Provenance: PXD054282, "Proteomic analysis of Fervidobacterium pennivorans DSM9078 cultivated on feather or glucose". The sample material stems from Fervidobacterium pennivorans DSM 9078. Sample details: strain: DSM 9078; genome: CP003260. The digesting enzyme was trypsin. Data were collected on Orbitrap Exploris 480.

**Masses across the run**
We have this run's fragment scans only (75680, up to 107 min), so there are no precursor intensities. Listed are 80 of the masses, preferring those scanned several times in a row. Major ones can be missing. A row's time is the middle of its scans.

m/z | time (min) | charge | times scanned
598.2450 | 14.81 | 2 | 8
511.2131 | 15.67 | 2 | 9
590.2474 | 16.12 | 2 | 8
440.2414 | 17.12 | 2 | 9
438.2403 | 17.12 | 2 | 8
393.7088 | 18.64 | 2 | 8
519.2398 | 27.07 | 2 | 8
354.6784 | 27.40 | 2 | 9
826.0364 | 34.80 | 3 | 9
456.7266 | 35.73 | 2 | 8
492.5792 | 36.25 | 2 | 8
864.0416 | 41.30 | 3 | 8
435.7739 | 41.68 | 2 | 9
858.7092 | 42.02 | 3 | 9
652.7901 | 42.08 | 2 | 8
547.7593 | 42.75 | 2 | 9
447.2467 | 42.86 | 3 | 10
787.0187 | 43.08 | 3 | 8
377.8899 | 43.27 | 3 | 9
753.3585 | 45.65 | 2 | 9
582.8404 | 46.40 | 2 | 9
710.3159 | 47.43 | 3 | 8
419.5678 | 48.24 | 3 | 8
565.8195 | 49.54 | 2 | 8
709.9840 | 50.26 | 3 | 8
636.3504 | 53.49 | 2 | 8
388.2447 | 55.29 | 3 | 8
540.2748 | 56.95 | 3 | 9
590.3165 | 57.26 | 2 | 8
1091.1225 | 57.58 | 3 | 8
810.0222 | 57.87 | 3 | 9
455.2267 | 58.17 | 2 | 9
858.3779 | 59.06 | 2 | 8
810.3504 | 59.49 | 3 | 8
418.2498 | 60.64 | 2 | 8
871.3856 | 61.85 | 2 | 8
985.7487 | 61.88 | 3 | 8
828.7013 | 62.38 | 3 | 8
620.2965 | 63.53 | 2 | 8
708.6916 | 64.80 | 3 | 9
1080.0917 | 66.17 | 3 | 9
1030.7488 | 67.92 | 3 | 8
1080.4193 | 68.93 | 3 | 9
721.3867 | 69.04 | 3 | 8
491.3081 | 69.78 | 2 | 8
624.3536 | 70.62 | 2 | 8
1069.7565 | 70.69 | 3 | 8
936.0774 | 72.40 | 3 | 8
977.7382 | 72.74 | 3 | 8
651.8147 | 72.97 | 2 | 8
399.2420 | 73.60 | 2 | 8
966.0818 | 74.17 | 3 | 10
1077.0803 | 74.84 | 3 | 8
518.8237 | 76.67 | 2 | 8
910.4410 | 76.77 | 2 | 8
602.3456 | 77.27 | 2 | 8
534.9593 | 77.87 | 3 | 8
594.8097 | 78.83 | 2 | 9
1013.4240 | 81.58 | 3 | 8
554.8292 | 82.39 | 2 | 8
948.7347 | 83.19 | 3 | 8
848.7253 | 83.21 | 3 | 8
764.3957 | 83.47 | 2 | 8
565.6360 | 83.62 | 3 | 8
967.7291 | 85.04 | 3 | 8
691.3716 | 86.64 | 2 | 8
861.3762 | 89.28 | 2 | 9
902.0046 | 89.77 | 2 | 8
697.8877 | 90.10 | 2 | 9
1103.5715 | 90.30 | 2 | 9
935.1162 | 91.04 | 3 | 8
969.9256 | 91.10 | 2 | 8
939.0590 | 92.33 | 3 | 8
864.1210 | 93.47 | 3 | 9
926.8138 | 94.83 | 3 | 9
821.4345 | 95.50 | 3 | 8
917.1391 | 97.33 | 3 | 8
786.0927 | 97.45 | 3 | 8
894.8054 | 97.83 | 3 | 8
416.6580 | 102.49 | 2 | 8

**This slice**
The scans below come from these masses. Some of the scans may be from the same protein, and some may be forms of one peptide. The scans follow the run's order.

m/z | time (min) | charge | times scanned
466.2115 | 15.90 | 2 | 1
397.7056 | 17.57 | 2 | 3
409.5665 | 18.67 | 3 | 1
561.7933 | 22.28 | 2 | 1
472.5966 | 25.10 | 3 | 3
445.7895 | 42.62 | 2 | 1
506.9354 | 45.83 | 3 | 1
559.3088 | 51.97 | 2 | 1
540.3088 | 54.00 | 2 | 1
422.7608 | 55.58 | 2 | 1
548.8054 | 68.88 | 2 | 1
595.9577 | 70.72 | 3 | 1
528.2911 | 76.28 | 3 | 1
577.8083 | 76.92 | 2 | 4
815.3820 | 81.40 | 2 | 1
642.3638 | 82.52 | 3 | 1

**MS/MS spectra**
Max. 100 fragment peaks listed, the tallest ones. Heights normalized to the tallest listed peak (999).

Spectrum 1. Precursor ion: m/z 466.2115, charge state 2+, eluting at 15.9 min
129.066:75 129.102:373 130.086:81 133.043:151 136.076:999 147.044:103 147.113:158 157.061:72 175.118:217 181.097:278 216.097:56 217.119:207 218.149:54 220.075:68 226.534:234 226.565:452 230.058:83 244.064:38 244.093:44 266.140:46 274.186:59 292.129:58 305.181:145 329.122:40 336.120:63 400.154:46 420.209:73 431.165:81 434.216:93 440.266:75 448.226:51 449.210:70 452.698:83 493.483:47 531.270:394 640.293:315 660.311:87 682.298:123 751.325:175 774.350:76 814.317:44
Best match: YQGYDSAK - 99%
Source protein: DNA polymerase I (polA, H9UAM5)
Ion assignments: 129.102 y1-H2O | 130.086 y1-NH3 | 136.076 imm. Y | 147.113 y1 | 218.149 y2 | 292.129 b2 | 305.181 y3 | 336.120 internal GYD | 420.209 y4 | 640.293 y6 | 751.325 y7-NH3

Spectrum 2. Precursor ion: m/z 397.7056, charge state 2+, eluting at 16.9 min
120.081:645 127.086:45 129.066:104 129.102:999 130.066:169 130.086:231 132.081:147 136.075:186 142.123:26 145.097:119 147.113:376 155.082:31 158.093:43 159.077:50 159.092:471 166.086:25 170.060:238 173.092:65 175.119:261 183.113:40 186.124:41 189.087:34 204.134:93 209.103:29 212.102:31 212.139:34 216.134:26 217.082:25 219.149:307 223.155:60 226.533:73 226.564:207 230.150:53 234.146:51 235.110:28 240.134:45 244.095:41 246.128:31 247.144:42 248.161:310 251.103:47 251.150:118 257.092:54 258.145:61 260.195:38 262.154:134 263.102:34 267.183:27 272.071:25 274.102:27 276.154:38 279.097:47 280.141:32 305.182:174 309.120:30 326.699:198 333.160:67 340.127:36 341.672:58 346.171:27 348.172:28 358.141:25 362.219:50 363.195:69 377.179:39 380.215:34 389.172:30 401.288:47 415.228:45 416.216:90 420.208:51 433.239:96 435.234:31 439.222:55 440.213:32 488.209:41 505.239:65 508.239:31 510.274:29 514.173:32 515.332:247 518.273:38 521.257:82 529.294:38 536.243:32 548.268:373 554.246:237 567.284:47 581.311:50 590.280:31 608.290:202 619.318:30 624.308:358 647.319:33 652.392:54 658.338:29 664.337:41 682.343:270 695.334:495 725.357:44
Best match: no reliable match

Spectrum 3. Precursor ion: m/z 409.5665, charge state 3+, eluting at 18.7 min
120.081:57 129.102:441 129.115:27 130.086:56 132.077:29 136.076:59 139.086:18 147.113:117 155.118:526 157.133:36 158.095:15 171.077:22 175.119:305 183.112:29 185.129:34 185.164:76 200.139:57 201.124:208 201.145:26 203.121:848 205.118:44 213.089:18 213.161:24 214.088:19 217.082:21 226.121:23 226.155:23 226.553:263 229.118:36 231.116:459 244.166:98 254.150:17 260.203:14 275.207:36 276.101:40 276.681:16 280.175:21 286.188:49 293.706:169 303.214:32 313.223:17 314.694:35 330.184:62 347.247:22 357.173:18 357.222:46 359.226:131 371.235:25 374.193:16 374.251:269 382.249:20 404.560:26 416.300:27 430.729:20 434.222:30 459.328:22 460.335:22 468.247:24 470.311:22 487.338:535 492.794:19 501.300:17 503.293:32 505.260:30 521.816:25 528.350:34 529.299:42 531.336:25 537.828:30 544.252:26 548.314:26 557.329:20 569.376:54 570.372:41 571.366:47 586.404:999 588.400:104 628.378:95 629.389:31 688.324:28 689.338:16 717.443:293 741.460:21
Best match: NQDKLPDKIR - 85%
Source protein: DNA polymerase I (polA, H9UAM5)
Ion assignments: 129.115 imm. R | 158.095 y1-NH3 | 175.119 y1 | 200.139 y3-NH3 2+ | 314.694 y5 2+ | 371.235 y6 2+ | 416.300 y3 | 492.794 y8 2+ | 548.314 y9-NH3 2+ | 628.378 y5 | 741.460 y6

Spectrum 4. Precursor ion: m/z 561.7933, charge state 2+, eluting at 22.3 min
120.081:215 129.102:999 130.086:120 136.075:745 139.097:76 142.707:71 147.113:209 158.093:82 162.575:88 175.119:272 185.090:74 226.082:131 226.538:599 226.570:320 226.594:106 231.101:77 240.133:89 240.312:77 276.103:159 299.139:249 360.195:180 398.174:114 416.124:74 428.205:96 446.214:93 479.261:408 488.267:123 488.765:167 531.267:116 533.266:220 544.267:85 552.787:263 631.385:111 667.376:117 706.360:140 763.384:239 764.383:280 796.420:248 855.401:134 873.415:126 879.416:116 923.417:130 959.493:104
Best match: not identified

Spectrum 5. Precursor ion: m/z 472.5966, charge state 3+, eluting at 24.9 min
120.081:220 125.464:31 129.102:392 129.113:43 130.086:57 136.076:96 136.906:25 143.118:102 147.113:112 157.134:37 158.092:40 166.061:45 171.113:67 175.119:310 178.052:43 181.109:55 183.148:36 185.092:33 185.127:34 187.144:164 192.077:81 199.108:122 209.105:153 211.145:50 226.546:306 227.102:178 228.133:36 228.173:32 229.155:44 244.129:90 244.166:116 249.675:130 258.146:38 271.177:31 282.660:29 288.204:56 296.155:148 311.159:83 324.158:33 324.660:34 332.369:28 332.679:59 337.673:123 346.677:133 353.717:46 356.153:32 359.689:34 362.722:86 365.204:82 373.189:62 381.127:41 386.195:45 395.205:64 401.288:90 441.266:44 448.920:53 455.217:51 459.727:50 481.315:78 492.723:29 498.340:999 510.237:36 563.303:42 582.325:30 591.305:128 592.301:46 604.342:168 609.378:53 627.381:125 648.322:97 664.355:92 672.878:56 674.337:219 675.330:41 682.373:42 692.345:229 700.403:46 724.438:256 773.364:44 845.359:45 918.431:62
Best match: AHRPETPEPLLR - 99%
Source protein: DNA polymerase I (polA, H9UAM5)
Ion assignments: 129.113 imm. R | 158.092 y1-NH3 | 171.113 internal TP-CO | 175.119 y1 | 181.109 a2 | 183.148 internal PL-CO | 199.108 internal TP | 209.105 b2 | 211.145 internal PL | 227.102 internal PE | 249.675 y4 2+ | 271.177 y2-NH3 | 288.204 y2 | 296.155 b5 2+ | 324.158 internal PEP | 337.673 b6-H2O 2+ | 346.677 b6 2+ | 353.717 y6-H2O 2+ | 362.722 y6 2+ | 365.204 b3 | 386.195 b7-H2O 2+ | 395.205 b7 2+ | 401.288 y3 | 448.920 y11 3+ | 459.727 b8 2+ | 481.315 y4-NH3 | 498.340 y4 | 563.303 a5 | 591.305 b5 | 604.342 y10 2+ | 609.378 y5-H2O | 627.381 y5 | 664.355 y11-NH3 2+ | 672.878 y11 2+ | 674.337 b6-H2O | 675.330 b6-NH3 | 692.345 b6 | 724.438 y6 | 918.431 b8

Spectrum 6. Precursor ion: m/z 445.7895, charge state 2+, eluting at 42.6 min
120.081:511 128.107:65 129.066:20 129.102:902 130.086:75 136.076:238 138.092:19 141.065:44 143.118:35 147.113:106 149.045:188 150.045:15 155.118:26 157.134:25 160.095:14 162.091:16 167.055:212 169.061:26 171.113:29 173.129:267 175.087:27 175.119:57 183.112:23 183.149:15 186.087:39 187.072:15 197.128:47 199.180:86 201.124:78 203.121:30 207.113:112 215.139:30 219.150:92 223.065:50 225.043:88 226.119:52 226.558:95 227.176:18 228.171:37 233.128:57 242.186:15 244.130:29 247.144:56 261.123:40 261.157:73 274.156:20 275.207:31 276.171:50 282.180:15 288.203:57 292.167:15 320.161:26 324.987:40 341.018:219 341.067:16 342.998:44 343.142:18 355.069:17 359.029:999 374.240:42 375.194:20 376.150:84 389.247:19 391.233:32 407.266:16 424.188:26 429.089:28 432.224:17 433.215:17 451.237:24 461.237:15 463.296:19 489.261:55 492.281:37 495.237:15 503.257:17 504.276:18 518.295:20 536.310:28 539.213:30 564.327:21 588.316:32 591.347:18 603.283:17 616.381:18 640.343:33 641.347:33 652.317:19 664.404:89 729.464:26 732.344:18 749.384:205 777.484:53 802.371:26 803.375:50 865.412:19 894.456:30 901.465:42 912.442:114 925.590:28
Best match: not identified

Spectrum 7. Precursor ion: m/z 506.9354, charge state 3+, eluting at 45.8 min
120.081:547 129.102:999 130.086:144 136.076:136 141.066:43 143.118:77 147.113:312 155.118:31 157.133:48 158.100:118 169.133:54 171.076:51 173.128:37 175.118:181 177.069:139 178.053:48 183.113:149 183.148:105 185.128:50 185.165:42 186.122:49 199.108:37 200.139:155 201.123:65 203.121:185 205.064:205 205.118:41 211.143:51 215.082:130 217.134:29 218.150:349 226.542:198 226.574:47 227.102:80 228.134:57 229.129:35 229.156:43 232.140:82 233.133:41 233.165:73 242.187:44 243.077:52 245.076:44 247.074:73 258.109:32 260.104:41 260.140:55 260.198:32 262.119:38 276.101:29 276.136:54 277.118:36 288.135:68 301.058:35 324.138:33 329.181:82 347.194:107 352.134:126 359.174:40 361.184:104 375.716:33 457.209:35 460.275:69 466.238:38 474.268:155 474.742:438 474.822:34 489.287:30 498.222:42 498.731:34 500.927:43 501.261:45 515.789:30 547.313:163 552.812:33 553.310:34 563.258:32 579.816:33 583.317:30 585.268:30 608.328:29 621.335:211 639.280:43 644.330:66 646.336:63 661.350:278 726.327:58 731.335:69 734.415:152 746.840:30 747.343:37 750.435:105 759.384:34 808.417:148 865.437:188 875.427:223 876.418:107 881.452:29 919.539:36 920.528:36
Best match: QVDEQGKLFLEGR - 99%
Source protein: Flagellar basal body L-ring protein (Ferpe_1058, H9UCC2)
Ion assignments: 120.081 imm. F | 175.118 y1 | 200.139 a2 | 228.134 b2 | 232.140 y2 | 361.184 y3 | 460.275 y8 2+ | 474.268 y4 | 500.927 precursor-H2O 3+ | 501.261 precursor-NH3 3+ | 515.789 y9-NH3 2+ | 579.816 b10 2+ | 621.335 y5 | 639.280 b6-H2O | 644.330 b11 2+ | 646.336 y11 2+ | 734.415 y6 | 881.452 b8-NH3 | 919.539 y8
Probable co-eluting peptide: M[+15.9949]GFNSLEAK/2 at m/z 506.74, with 147.113 y1 | 205.064 b2 | 218.150 y2 | 347.194 y3 | 352.134 b3 | 547.313 y5 | 661.350 y6 | 808.417 y7 | 865.437 y8

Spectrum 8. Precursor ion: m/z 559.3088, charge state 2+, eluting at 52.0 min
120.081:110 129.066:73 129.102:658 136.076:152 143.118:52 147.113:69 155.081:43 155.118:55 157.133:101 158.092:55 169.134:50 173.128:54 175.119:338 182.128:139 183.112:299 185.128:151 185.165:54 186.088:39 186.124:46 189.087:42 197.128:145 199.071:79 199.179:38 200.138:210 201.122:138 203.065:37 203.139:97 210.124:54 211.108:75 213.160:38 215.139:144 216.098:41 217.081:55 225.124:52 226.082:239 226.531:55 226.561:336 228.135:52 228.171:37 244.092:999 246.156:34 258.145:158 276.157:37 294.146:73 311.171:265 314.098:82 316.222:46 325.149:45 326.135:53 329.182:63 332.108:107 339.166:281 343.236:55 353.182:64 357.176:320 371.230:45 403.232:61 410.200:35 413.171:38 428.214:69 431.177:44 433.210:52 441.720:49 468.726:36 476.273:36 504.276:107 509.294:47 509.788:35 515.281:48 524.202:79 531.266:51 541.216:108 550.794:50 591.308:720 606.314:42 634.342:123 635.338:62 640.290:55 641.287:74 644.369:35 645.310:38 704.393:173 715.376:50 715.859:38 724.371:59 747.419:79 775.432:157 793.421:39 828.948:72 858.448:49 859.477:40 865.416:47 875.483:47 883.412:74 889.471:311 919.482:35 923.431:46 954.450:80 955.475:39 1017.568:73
Best match: ELQLSASLEK - 90%
Source protein: DNA polymerase I (polA, H9UAM5)
Ion assignments: 129.102 y1-H2O | 147.113 y1 | 215.139 a2 | 225.124 b2-H2O | 258.145 y2-H2O | 276.157 y2 | 353.182 b3-H2O | 371.230 y3-H2O | 476.273 y4 | 550.794 precursor-NH3 2+ | 634.342 y6 | 747.419 y7 | 858.448 y8-NH3 | 875.483 y8
Probable co-eluting peptide: QVDSEVKNAISTVER/3 at m/z 558.96, with 175.119 y1 | 228.135 b2 | 403.232 y3 | 504.276 y4 | 591.308 y5 | 704.393 y6 | 775.432 y7 | 889.471 y8 | 1017.568 y9

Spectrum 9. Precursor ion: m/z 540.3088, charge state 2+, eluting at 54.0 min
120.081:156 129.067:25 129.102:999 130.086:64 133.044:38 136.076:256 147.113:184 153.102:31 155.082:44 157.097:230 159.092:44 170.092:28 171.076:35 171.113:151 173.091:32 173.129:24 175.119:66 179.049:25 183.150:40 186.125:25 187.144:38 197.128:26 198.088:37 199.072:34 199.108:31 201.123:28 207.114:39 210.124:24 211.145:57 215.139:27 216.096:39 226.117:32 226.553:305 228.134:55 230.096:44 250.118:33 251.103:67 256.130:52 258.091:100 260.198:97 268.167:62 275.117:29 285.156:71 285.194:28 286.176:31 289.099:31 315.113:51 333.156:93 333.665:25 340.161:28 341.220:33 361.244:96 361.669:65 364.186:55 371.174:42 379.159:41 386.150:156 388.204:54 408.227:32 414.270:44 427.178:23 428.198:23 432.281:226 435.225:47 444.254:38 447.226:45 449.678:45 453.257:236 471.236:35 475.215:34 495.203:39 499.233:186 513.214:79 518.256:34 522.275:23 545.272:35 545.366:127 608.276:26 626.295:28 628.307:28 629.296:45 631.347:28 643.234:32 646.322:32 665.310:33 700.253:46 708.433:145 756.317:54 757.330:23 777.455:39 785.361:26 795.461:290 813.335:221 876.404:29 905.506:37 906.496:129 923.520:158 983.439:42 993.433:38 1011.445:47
Best match: GVQSYIATIK - 99%
Source protein: DNA polymerase I (polA, H9UAM5)
Ion assignments: 129.102 a2 | 130.086 y1-NH3 | 136.076 imm. Y | 147.113 y1 | 155.082 internal AT-H2O | 157.097 b2 | 173.091 internal AT | 187.144 internal TI-CO | 197.128 internal TI-H2O | 198.088 internal QS-H2O | 215.139 internal TI | 216.096 internal QS | 228.134 internal VQ | 251.103 internal SY | 260.198 y2 | 268.167 internal IAT-H2O | 285.156 b3 | 286.176 internal IAT | 361.244 y3 | 364.186 internal SYI | 379.159 internal QSY | 414.270 y4-H2O | 432.281 y4 | 435.225 internal SYIA | 453.257 y8-H2O 2+ | 545.366 y5 | 708.433 y6 | 777.455 y7-H2O | 795.461 y7 | 905.506 y8-H2O | 906.496 y8-NH3 | 923.520 y8

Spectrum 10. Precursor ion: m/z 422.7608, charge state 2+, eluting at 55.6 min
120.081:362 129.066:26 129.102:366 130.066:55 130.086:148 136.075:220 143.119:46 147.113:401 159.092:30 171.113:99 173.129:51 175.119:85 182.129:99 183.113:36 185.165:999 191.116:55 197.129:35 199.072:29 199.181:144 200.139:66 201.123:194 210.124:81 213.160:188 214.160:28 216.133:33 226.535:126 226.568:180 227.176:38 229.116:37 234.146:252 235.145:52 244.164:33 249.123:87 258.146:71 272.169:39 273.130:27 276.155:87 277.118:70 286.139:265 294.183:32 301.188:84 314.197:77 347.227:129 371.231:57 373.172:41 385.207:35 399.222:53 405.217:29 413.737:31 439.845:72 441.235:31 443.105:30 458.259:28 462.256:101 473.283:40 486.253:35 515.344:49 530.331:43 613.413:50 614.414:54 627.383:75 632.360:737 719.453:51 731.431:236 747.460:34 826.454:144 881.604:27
Best match: LVGLDLSK - 98%
Source protein: Flagellar basal body L-ring protein (Ferpe_1058, H9UCC2)
Ion assignments: 129.102 y1-H2O | 130.086 y1-NH3 | 143.119 internal GL-CO | 147.113 y1 | 171.113 internal GL | 173.129 internal LS-CO | 183.113 internal LS-H2O | 185.165 a2 | 201.123 internal LS | 213.160 b2 | 216.133 y2-H2O | 229.116 internal LD | 234.146 y2 | 286.139 internal GLD | 347.227 y3 | 385.207 internal VGLD | 399.222 internal GLDL | 462.256 y4 | 632.360 y6 | 731.431 y7

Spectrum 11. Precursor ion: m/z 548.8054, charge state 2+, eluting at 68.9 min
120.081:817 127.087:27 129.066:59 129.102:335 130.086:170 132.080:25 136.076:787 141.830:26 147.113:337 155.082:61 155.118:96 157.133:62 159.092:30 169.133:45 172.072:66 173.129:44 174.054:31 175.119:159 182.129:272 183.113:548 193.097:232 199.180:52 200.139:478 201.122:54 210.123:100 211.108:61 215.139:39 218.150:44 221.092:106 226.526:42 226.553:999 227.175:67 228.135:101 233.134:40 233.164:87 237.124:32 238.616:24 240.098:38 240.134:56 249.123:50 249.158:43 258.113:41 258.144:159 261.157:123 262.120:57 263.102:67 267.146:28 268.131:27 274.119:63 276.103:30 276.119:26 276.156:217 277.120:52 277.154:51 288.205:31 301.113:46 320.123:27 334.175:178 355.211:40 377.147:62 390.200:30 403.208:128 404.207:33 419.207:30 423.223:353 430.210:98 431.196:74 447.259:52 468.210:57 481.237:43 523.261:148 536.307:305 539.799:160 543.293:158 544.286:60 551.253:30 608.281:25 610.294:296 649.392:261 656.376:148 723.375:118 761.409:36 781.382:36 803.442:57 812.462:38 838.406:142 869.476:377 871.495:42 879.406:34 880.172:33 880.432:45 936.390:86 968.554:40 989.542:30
Best match: QVGYILFEK - 99%
Source protein: DNA polymerase I (polA, H9UAM5)
Ion assignments: 120.081 imm. F | 129.102 y1-H2O | 130.086 y1-NH3 | 136.076 imm. Y | 147.113 y1 | 193.097 internal GY-CO | 199.180 internal IL-CO | 200.139 a2 | 210.123 b2-H2O | 211.108 b2-NH3 | 221.092 internal GY | 227.175 internal IL | 228.135 b2 | 249.123 internal FE-CO | 249.158 internal YI-CO | 258.144 y2-H2O | 267.146 b3-H2O | 268.131 b3-NH3 | 276.156 y2 | 277.120 internal FE | 277.154 internal YI | 334.175 internal GYI | 390.200 internal LFE | 423.223 y3 | 430.210 b4-H2O | 431.196 b4-NH3 | 447.259 internal GYIL | 536.307 y4 | 539.799 precursor-H2O 2+ | 543.293 b5-H2O | 649.392 y5 | 656.376 b6-H2O | 803.442 b7-H2O | 812.462 y6 | 869.476 y7 | 968.554 y8

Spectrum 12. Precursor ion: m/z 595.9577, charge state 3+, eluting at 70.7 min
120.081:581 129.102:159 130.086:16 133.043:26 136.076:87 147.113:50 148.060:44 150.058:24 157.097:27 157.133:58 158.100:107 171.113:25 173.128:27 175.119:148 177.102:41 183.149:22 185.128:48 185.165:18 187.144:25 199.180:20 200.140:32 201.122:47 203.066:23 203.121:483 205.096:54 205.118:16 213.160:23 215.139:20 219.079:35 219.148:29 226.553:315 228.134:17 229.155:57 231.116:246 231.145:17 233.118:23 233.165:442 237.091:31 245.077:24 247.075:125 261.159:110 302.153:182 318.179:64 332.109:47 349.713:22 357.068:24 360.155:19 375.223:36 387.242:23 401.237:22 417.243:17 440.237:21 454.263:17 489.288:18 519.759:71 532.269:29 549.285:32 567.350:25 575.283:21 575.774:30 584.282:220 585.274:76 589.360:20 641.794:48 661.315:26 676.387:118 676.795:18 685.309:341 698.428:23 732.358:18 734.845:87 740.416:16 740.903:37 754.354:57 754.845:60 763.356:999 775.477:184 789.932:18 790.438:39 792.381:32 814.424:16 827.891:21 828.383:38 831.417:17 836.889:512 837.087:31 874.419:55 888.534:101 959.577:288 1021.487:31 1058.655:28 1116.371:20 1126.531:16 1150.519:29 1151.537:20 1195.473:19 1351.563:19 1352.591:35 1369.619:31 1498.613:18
Best match: IFGVSDEFVNESMRR - 99%
Source protein: DNA polymerase I (polA, H9UAM5)
Ion assignments: 120.081 imm. F | 129.102 internal GV-CO | 157.097 internal GV | 175.119 y1 | 177.102 internal FG-CO | 203.066 internal SD | 205.096 internal FG | 219.079 internal SM | 233.165 a2 | 245.077 internal DE | 261.159 b2 | 318.179 b3 | 332.109 internal SDE | 417.243 b4 | 519.759 y8 2+ | 532.269 y4-NH3 | 549.285 y4 | 575.774 y9-NH3 2+ | 584.282 y9 2+ | 641.794 y10 2+ | 676.795 y11-NH3 2+ | 685.309 y11 2+ | 734.845 y12 2+ | 754.354 y13-H2O 2+ | 754.845 y13-NH3 2+ | 763.356 y13 2+ | 792.381 y6 | 827.891 y14-H2O 2+ | 828.383 y14-NH3 2+ | 836.889 y14 2+ | 874.419 y7-NH3 | 1021.487 y8-NH3 | 1150.519 y9-NH3 | 1352.591 y11-NH3 | 1369.619 y11
Probable co-eluting peptide: MVAIVSTLVEK/2 at m/z 595.35, with 147.113 y1 | 231.116 b2 | 302.153 b3 | 375.223 y3 | 676.387 y6 | 888.534 y8 | 959.577 y9

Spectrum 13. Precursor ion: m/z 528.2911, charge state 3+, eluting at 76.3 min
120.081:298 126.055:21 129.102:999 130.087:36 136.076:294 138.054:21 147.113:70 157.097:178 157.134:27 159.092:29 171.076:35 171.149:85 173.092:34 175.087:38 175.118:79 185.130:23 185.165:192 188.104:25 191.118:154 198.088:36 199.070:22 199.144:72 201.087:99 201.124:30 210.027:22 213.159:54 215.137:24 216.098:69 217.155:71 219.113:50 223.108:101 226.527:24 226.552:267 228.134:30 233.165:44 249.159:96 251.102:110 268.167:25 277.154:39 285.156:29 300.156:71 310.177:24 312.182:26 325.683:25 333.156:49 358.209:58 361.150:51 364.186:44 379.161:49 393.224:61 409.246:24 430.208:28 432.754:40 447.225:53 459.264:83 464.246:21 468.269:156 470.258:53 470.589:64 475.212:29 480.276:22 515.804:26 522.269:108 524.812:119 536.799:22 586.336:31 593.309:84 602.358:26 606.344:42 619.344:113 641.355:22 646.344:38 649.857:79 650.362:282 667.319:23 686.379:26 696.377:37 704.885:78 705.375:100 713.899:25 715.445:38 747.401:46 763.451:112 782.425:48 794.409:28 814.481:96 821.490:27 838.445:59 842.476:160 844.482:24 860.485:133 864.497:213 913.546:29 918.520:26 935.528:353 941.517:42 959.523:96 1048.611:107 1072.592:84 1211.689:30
Compared with scan 9, the neutral mass is about 503.25 Da heavier. Recurring here: scan 9's b2 and b3. Shifted by that mass: that scan's y1 to 650.362 (y5 here), y2 to 763.451 (y6 here), y3 to 864.497 (y7 here), y4 to 935.528 (y8 here), y5 to 1048.611 (y9 here).
Best match: GVQSYIATIKEFAR - 99%
Source protein: DNA polymerase I (polA, H9UAM5)
Ion assignments: 120.081 imm. F | 129.102 a2 | 136.076 imm. Y | 157.097 b2 | 157.134 internal IA-CO | 173.092 internal AT | 175.118 y1 | 185.130 internal IA | 188.104 internal QS-CO | 191.118 internal FA-CO | 198.088 internal QS-H2O | 215.137 internal TI | 216.098 internal QS | 219.113 internal FA | 223.108 internal SY-CO | 228.134 internal VQ | 249.159 internal YI-CO | 251.102 internal SY | 277.154 internal YI | 285.156 b3 | 325.683 y5 2+ | 361.150 internal QSY-H2O | 364.186 internal SYI | 379.161 internal QSY | 393.224 y3 | 432.754 y7 2+ | 459.264 y8-H2O 2+ | 468.269 y8 2+ | 515.804 y9-H2O 2+ | 522.269 y4 | 524.812 y9 2+ | 606.344 y10 2+ | 641.355 y11-NH3 2+ | 649.857 y11 2+ | 650.362 y5 | 696.377 b13-NH3 2+ | 704.885 b13 2+ | 705.375 y12-NH3 2+ | 713.899 y12 2+ | 763.451 y6 | 864.497 y7 | 918.520 y8-NH3 | 935.528 y8 | 1048.611 y9 | 1211.689 y10

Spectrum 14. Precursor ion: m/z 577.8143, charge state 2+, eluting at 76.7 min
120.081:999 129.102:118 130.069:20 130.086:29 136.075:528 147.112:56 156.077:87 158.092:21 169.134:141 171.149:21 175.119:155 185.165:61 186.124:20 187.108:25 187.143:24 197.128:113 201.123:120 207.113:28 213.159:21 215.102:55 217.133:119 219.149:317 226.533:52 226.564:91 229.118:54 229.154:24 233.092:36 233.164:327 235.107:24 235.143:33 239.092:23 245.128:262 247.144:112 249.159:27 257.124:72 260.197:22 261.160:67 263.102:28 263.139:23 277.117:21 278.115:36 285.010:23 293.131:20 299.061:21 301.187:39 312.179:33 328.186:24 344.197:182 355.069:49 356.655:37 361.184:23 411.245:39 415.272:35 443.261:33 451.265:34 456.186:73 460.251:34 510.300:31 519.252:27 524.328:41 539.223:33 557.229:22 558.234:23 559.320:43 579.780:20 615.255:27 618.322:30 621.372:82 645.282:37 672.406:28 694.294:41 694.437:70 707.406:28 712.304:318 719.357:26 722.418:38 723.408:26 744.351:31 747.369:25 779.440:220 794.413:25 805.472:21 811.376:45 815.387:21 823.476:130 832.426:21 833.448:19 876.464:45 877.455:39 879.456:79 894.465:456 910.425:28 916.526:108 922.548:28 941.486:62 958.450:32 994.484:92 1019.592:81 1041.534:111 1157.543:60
Best match: LFDGTGLLYR - 99%
Source protein: DNA polymerase I (polA, H9UAM5)
Ion assignments: 120.081 imm. F | 136.075 imm. Y | 158.092 y1-NH3 | 175.119 y1 | 233.164 a2 | 261.160 b2 | 451.265 y3 | 621.372 y5 | 722.418 y6 | 779.440 y7 | 894.465 y8 | 1041.534 y9

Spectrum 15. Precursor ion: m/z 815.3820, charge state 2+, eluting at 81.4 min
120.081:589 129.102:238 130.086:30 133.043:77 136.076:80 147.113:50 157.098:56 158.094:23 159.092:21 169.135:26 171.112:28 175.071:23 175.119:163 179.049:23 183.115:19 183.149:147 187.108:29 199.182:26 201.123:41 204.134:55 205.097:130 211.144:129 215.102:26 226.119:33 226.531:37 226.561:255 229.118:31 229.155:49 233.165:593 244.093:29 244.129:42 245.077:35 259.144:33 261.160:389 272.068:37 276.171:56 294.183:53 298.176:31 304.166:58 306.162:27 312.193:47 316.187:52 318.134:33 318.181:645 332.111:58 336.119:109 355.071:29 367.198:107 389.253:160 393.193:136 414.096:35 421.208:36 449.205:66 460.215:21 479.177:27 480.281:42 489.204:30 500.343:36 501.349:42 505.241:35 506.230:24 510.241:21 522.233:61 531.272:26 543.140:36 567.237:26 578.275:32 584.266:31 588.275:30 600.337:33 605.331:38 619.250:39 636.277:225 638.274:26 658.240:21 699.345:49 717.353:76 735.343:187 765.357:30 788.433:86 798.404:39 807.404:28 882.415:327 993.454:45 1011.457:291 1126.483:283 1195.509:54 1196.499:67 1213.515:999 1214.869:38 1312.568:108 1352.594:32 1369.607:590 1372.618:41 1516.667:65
Relative to scan 12, this peptide measures about 156.10 Da lighter. The peaks in common include scan 12's b2, b3 and y1. Shifted by that mass, divided by the ion's charge: that scan's y4 to 393.193 (y3 here), y6 to 636.277 (y5 here), y9 2+ to 506.230 (y8 2+ here), y11 to 1213.515 (y10 here).
Best match: IFGVSDEFVNESMR - 99%
Source protein: DNA polymerase I (polA, H9UAM5)
Ion assignments: 120.081 imm. F | 129.102 internal GV-CO | 157.098 internal GV | 158.094 y1-NH3 | 175.119 y1 | 187.108 internal VS | 205.097 internal FG | 226.119 internal GVS-H2O | 233.165 a2 | 244.093 internal NE | 244.129 internal GVS | 245.077 internal DE | 261.160 b2 | 304.166 internal FGV | 306.162 y2 | 318.181 b3 | 332.111 internal SDE | 393.193 y3 | 479.177 internal SDEF | 506.230 y8 2+ | 522.233 y4 | 619.250 y5-NH3 | 636.277 y5 | 735.343 y6 | 882.415 y7 | 993.454 y8-H2O | 1011.457 y8 | 1126.483 y9 | 1195.509 y10-H2O | 1196.499 y10-NH3 | 1213.515 y10 | 1369.607 y12 | 1516.667 y13

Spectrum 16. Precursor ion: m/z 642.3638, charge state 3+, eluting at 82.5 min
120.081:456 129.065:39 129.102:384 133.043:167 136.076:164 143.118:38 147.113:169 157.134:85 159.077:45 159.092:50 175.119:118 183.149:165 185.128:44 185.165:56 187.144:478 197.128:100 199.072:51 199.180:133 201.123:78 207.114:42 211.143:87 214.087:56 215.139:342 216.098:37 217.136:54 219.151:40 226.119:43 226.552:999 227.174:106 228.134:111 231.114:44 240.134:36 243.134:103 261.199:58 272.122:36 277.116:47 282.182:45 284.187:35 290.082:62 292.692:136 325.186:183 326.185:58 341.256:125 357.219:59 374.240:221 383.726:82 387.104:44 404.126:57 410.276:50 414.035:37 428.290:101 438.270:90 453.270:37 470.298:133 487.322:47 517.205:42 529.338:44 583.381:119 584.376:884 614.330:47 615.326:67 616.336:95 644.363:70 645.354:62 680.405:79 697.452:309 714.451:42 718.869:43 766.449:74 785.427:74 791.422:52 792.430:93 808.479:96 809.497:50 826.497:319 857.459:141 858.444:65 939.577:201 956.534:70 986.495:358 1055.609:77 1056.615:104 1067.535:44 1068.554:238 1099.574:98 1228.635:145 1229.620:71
Best match: KLVELNC[+57.0215]EIELPINLK - 99%
Source protein: DNA polymerase I (polA, H9UAM5)
Ion assignments: 129.102 y1-H2O | 133.043 imm. C(cam) | 147.113 y1 | 292.692 y5 2+ | 325.186 internal PIN | 341.256 b3 | 357.219 y3-NH3 | 374.240 y3 | 404.126 internal NC[+57.0215]E | 438.270 internal LPIN | 453.270 b4-NH3 | 470.298 b4 | 487.322 y4 | 517.205 internal ELNC[+57.0215] | 583.381 b5 | 584.376 y5 | 680.405 b6-NH3 | 697.452 y6 | 808.479 y7-H2O | 826.497 y7 | 857.459 b7 | 939.577 y8 | 986.495 b8 | 1099.574 b9 | 1228.635 b10

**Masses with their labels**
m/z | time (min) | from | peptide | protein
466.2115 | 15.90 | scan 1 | YQGYDSAK | polA
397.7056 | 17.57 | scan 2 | unassigned | -
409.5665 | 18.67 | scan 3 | NQDKLPDKIR | polA
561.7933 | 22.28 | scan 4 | unassigned | -
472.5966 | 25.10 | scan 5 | AHRPETPEPLLR | polA
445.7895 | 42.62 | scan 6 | unassigned | -
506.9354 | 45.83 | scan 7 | QVDEQGKLFLEGR | Flagellar basal body L-ring protein (H9UCC2)
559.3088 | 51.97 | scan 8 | ELQLSASLEK | polA
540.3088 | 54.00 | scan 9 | GVQSYIATIK | polA
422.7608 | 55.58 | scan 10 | LVGLDLSK | Flagellar basal body L-ring protein (H9UCC2)
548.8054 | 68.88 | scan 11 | QVGYILFEK | polA
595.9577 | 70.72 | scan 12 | IFGVSDEFVNESMRR | polA
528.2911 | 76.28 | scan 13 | GVQSYIATIKEFAR | polA
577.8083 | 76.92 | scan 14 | LFDGTGLLYR | polA
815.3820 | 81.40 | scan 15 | IFGVSDEFVNESMR | polA
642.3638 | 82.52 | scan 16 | KLVELNC[+57.0215]EIELPINLK | polA

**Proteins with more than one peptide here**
- Scans 1, 3, 5, 8, 9, 11, 12, 13, 14, 15 and 16: 11 peptides of DNA polymerase I (polA, H9UAM5). These scans cover residues 6-15, 79-90, 226-235, 250-265, 269-276, 292-301, 556-564, 713-727 and 769-782 of its 897 residues.
- Scans 7 and 10: 2 peptides of Flagellar basal body L-ring protein (Ferpe_1058, H9UCC2). These scans cover residues 91-98 and 128-140 of its 210 residues.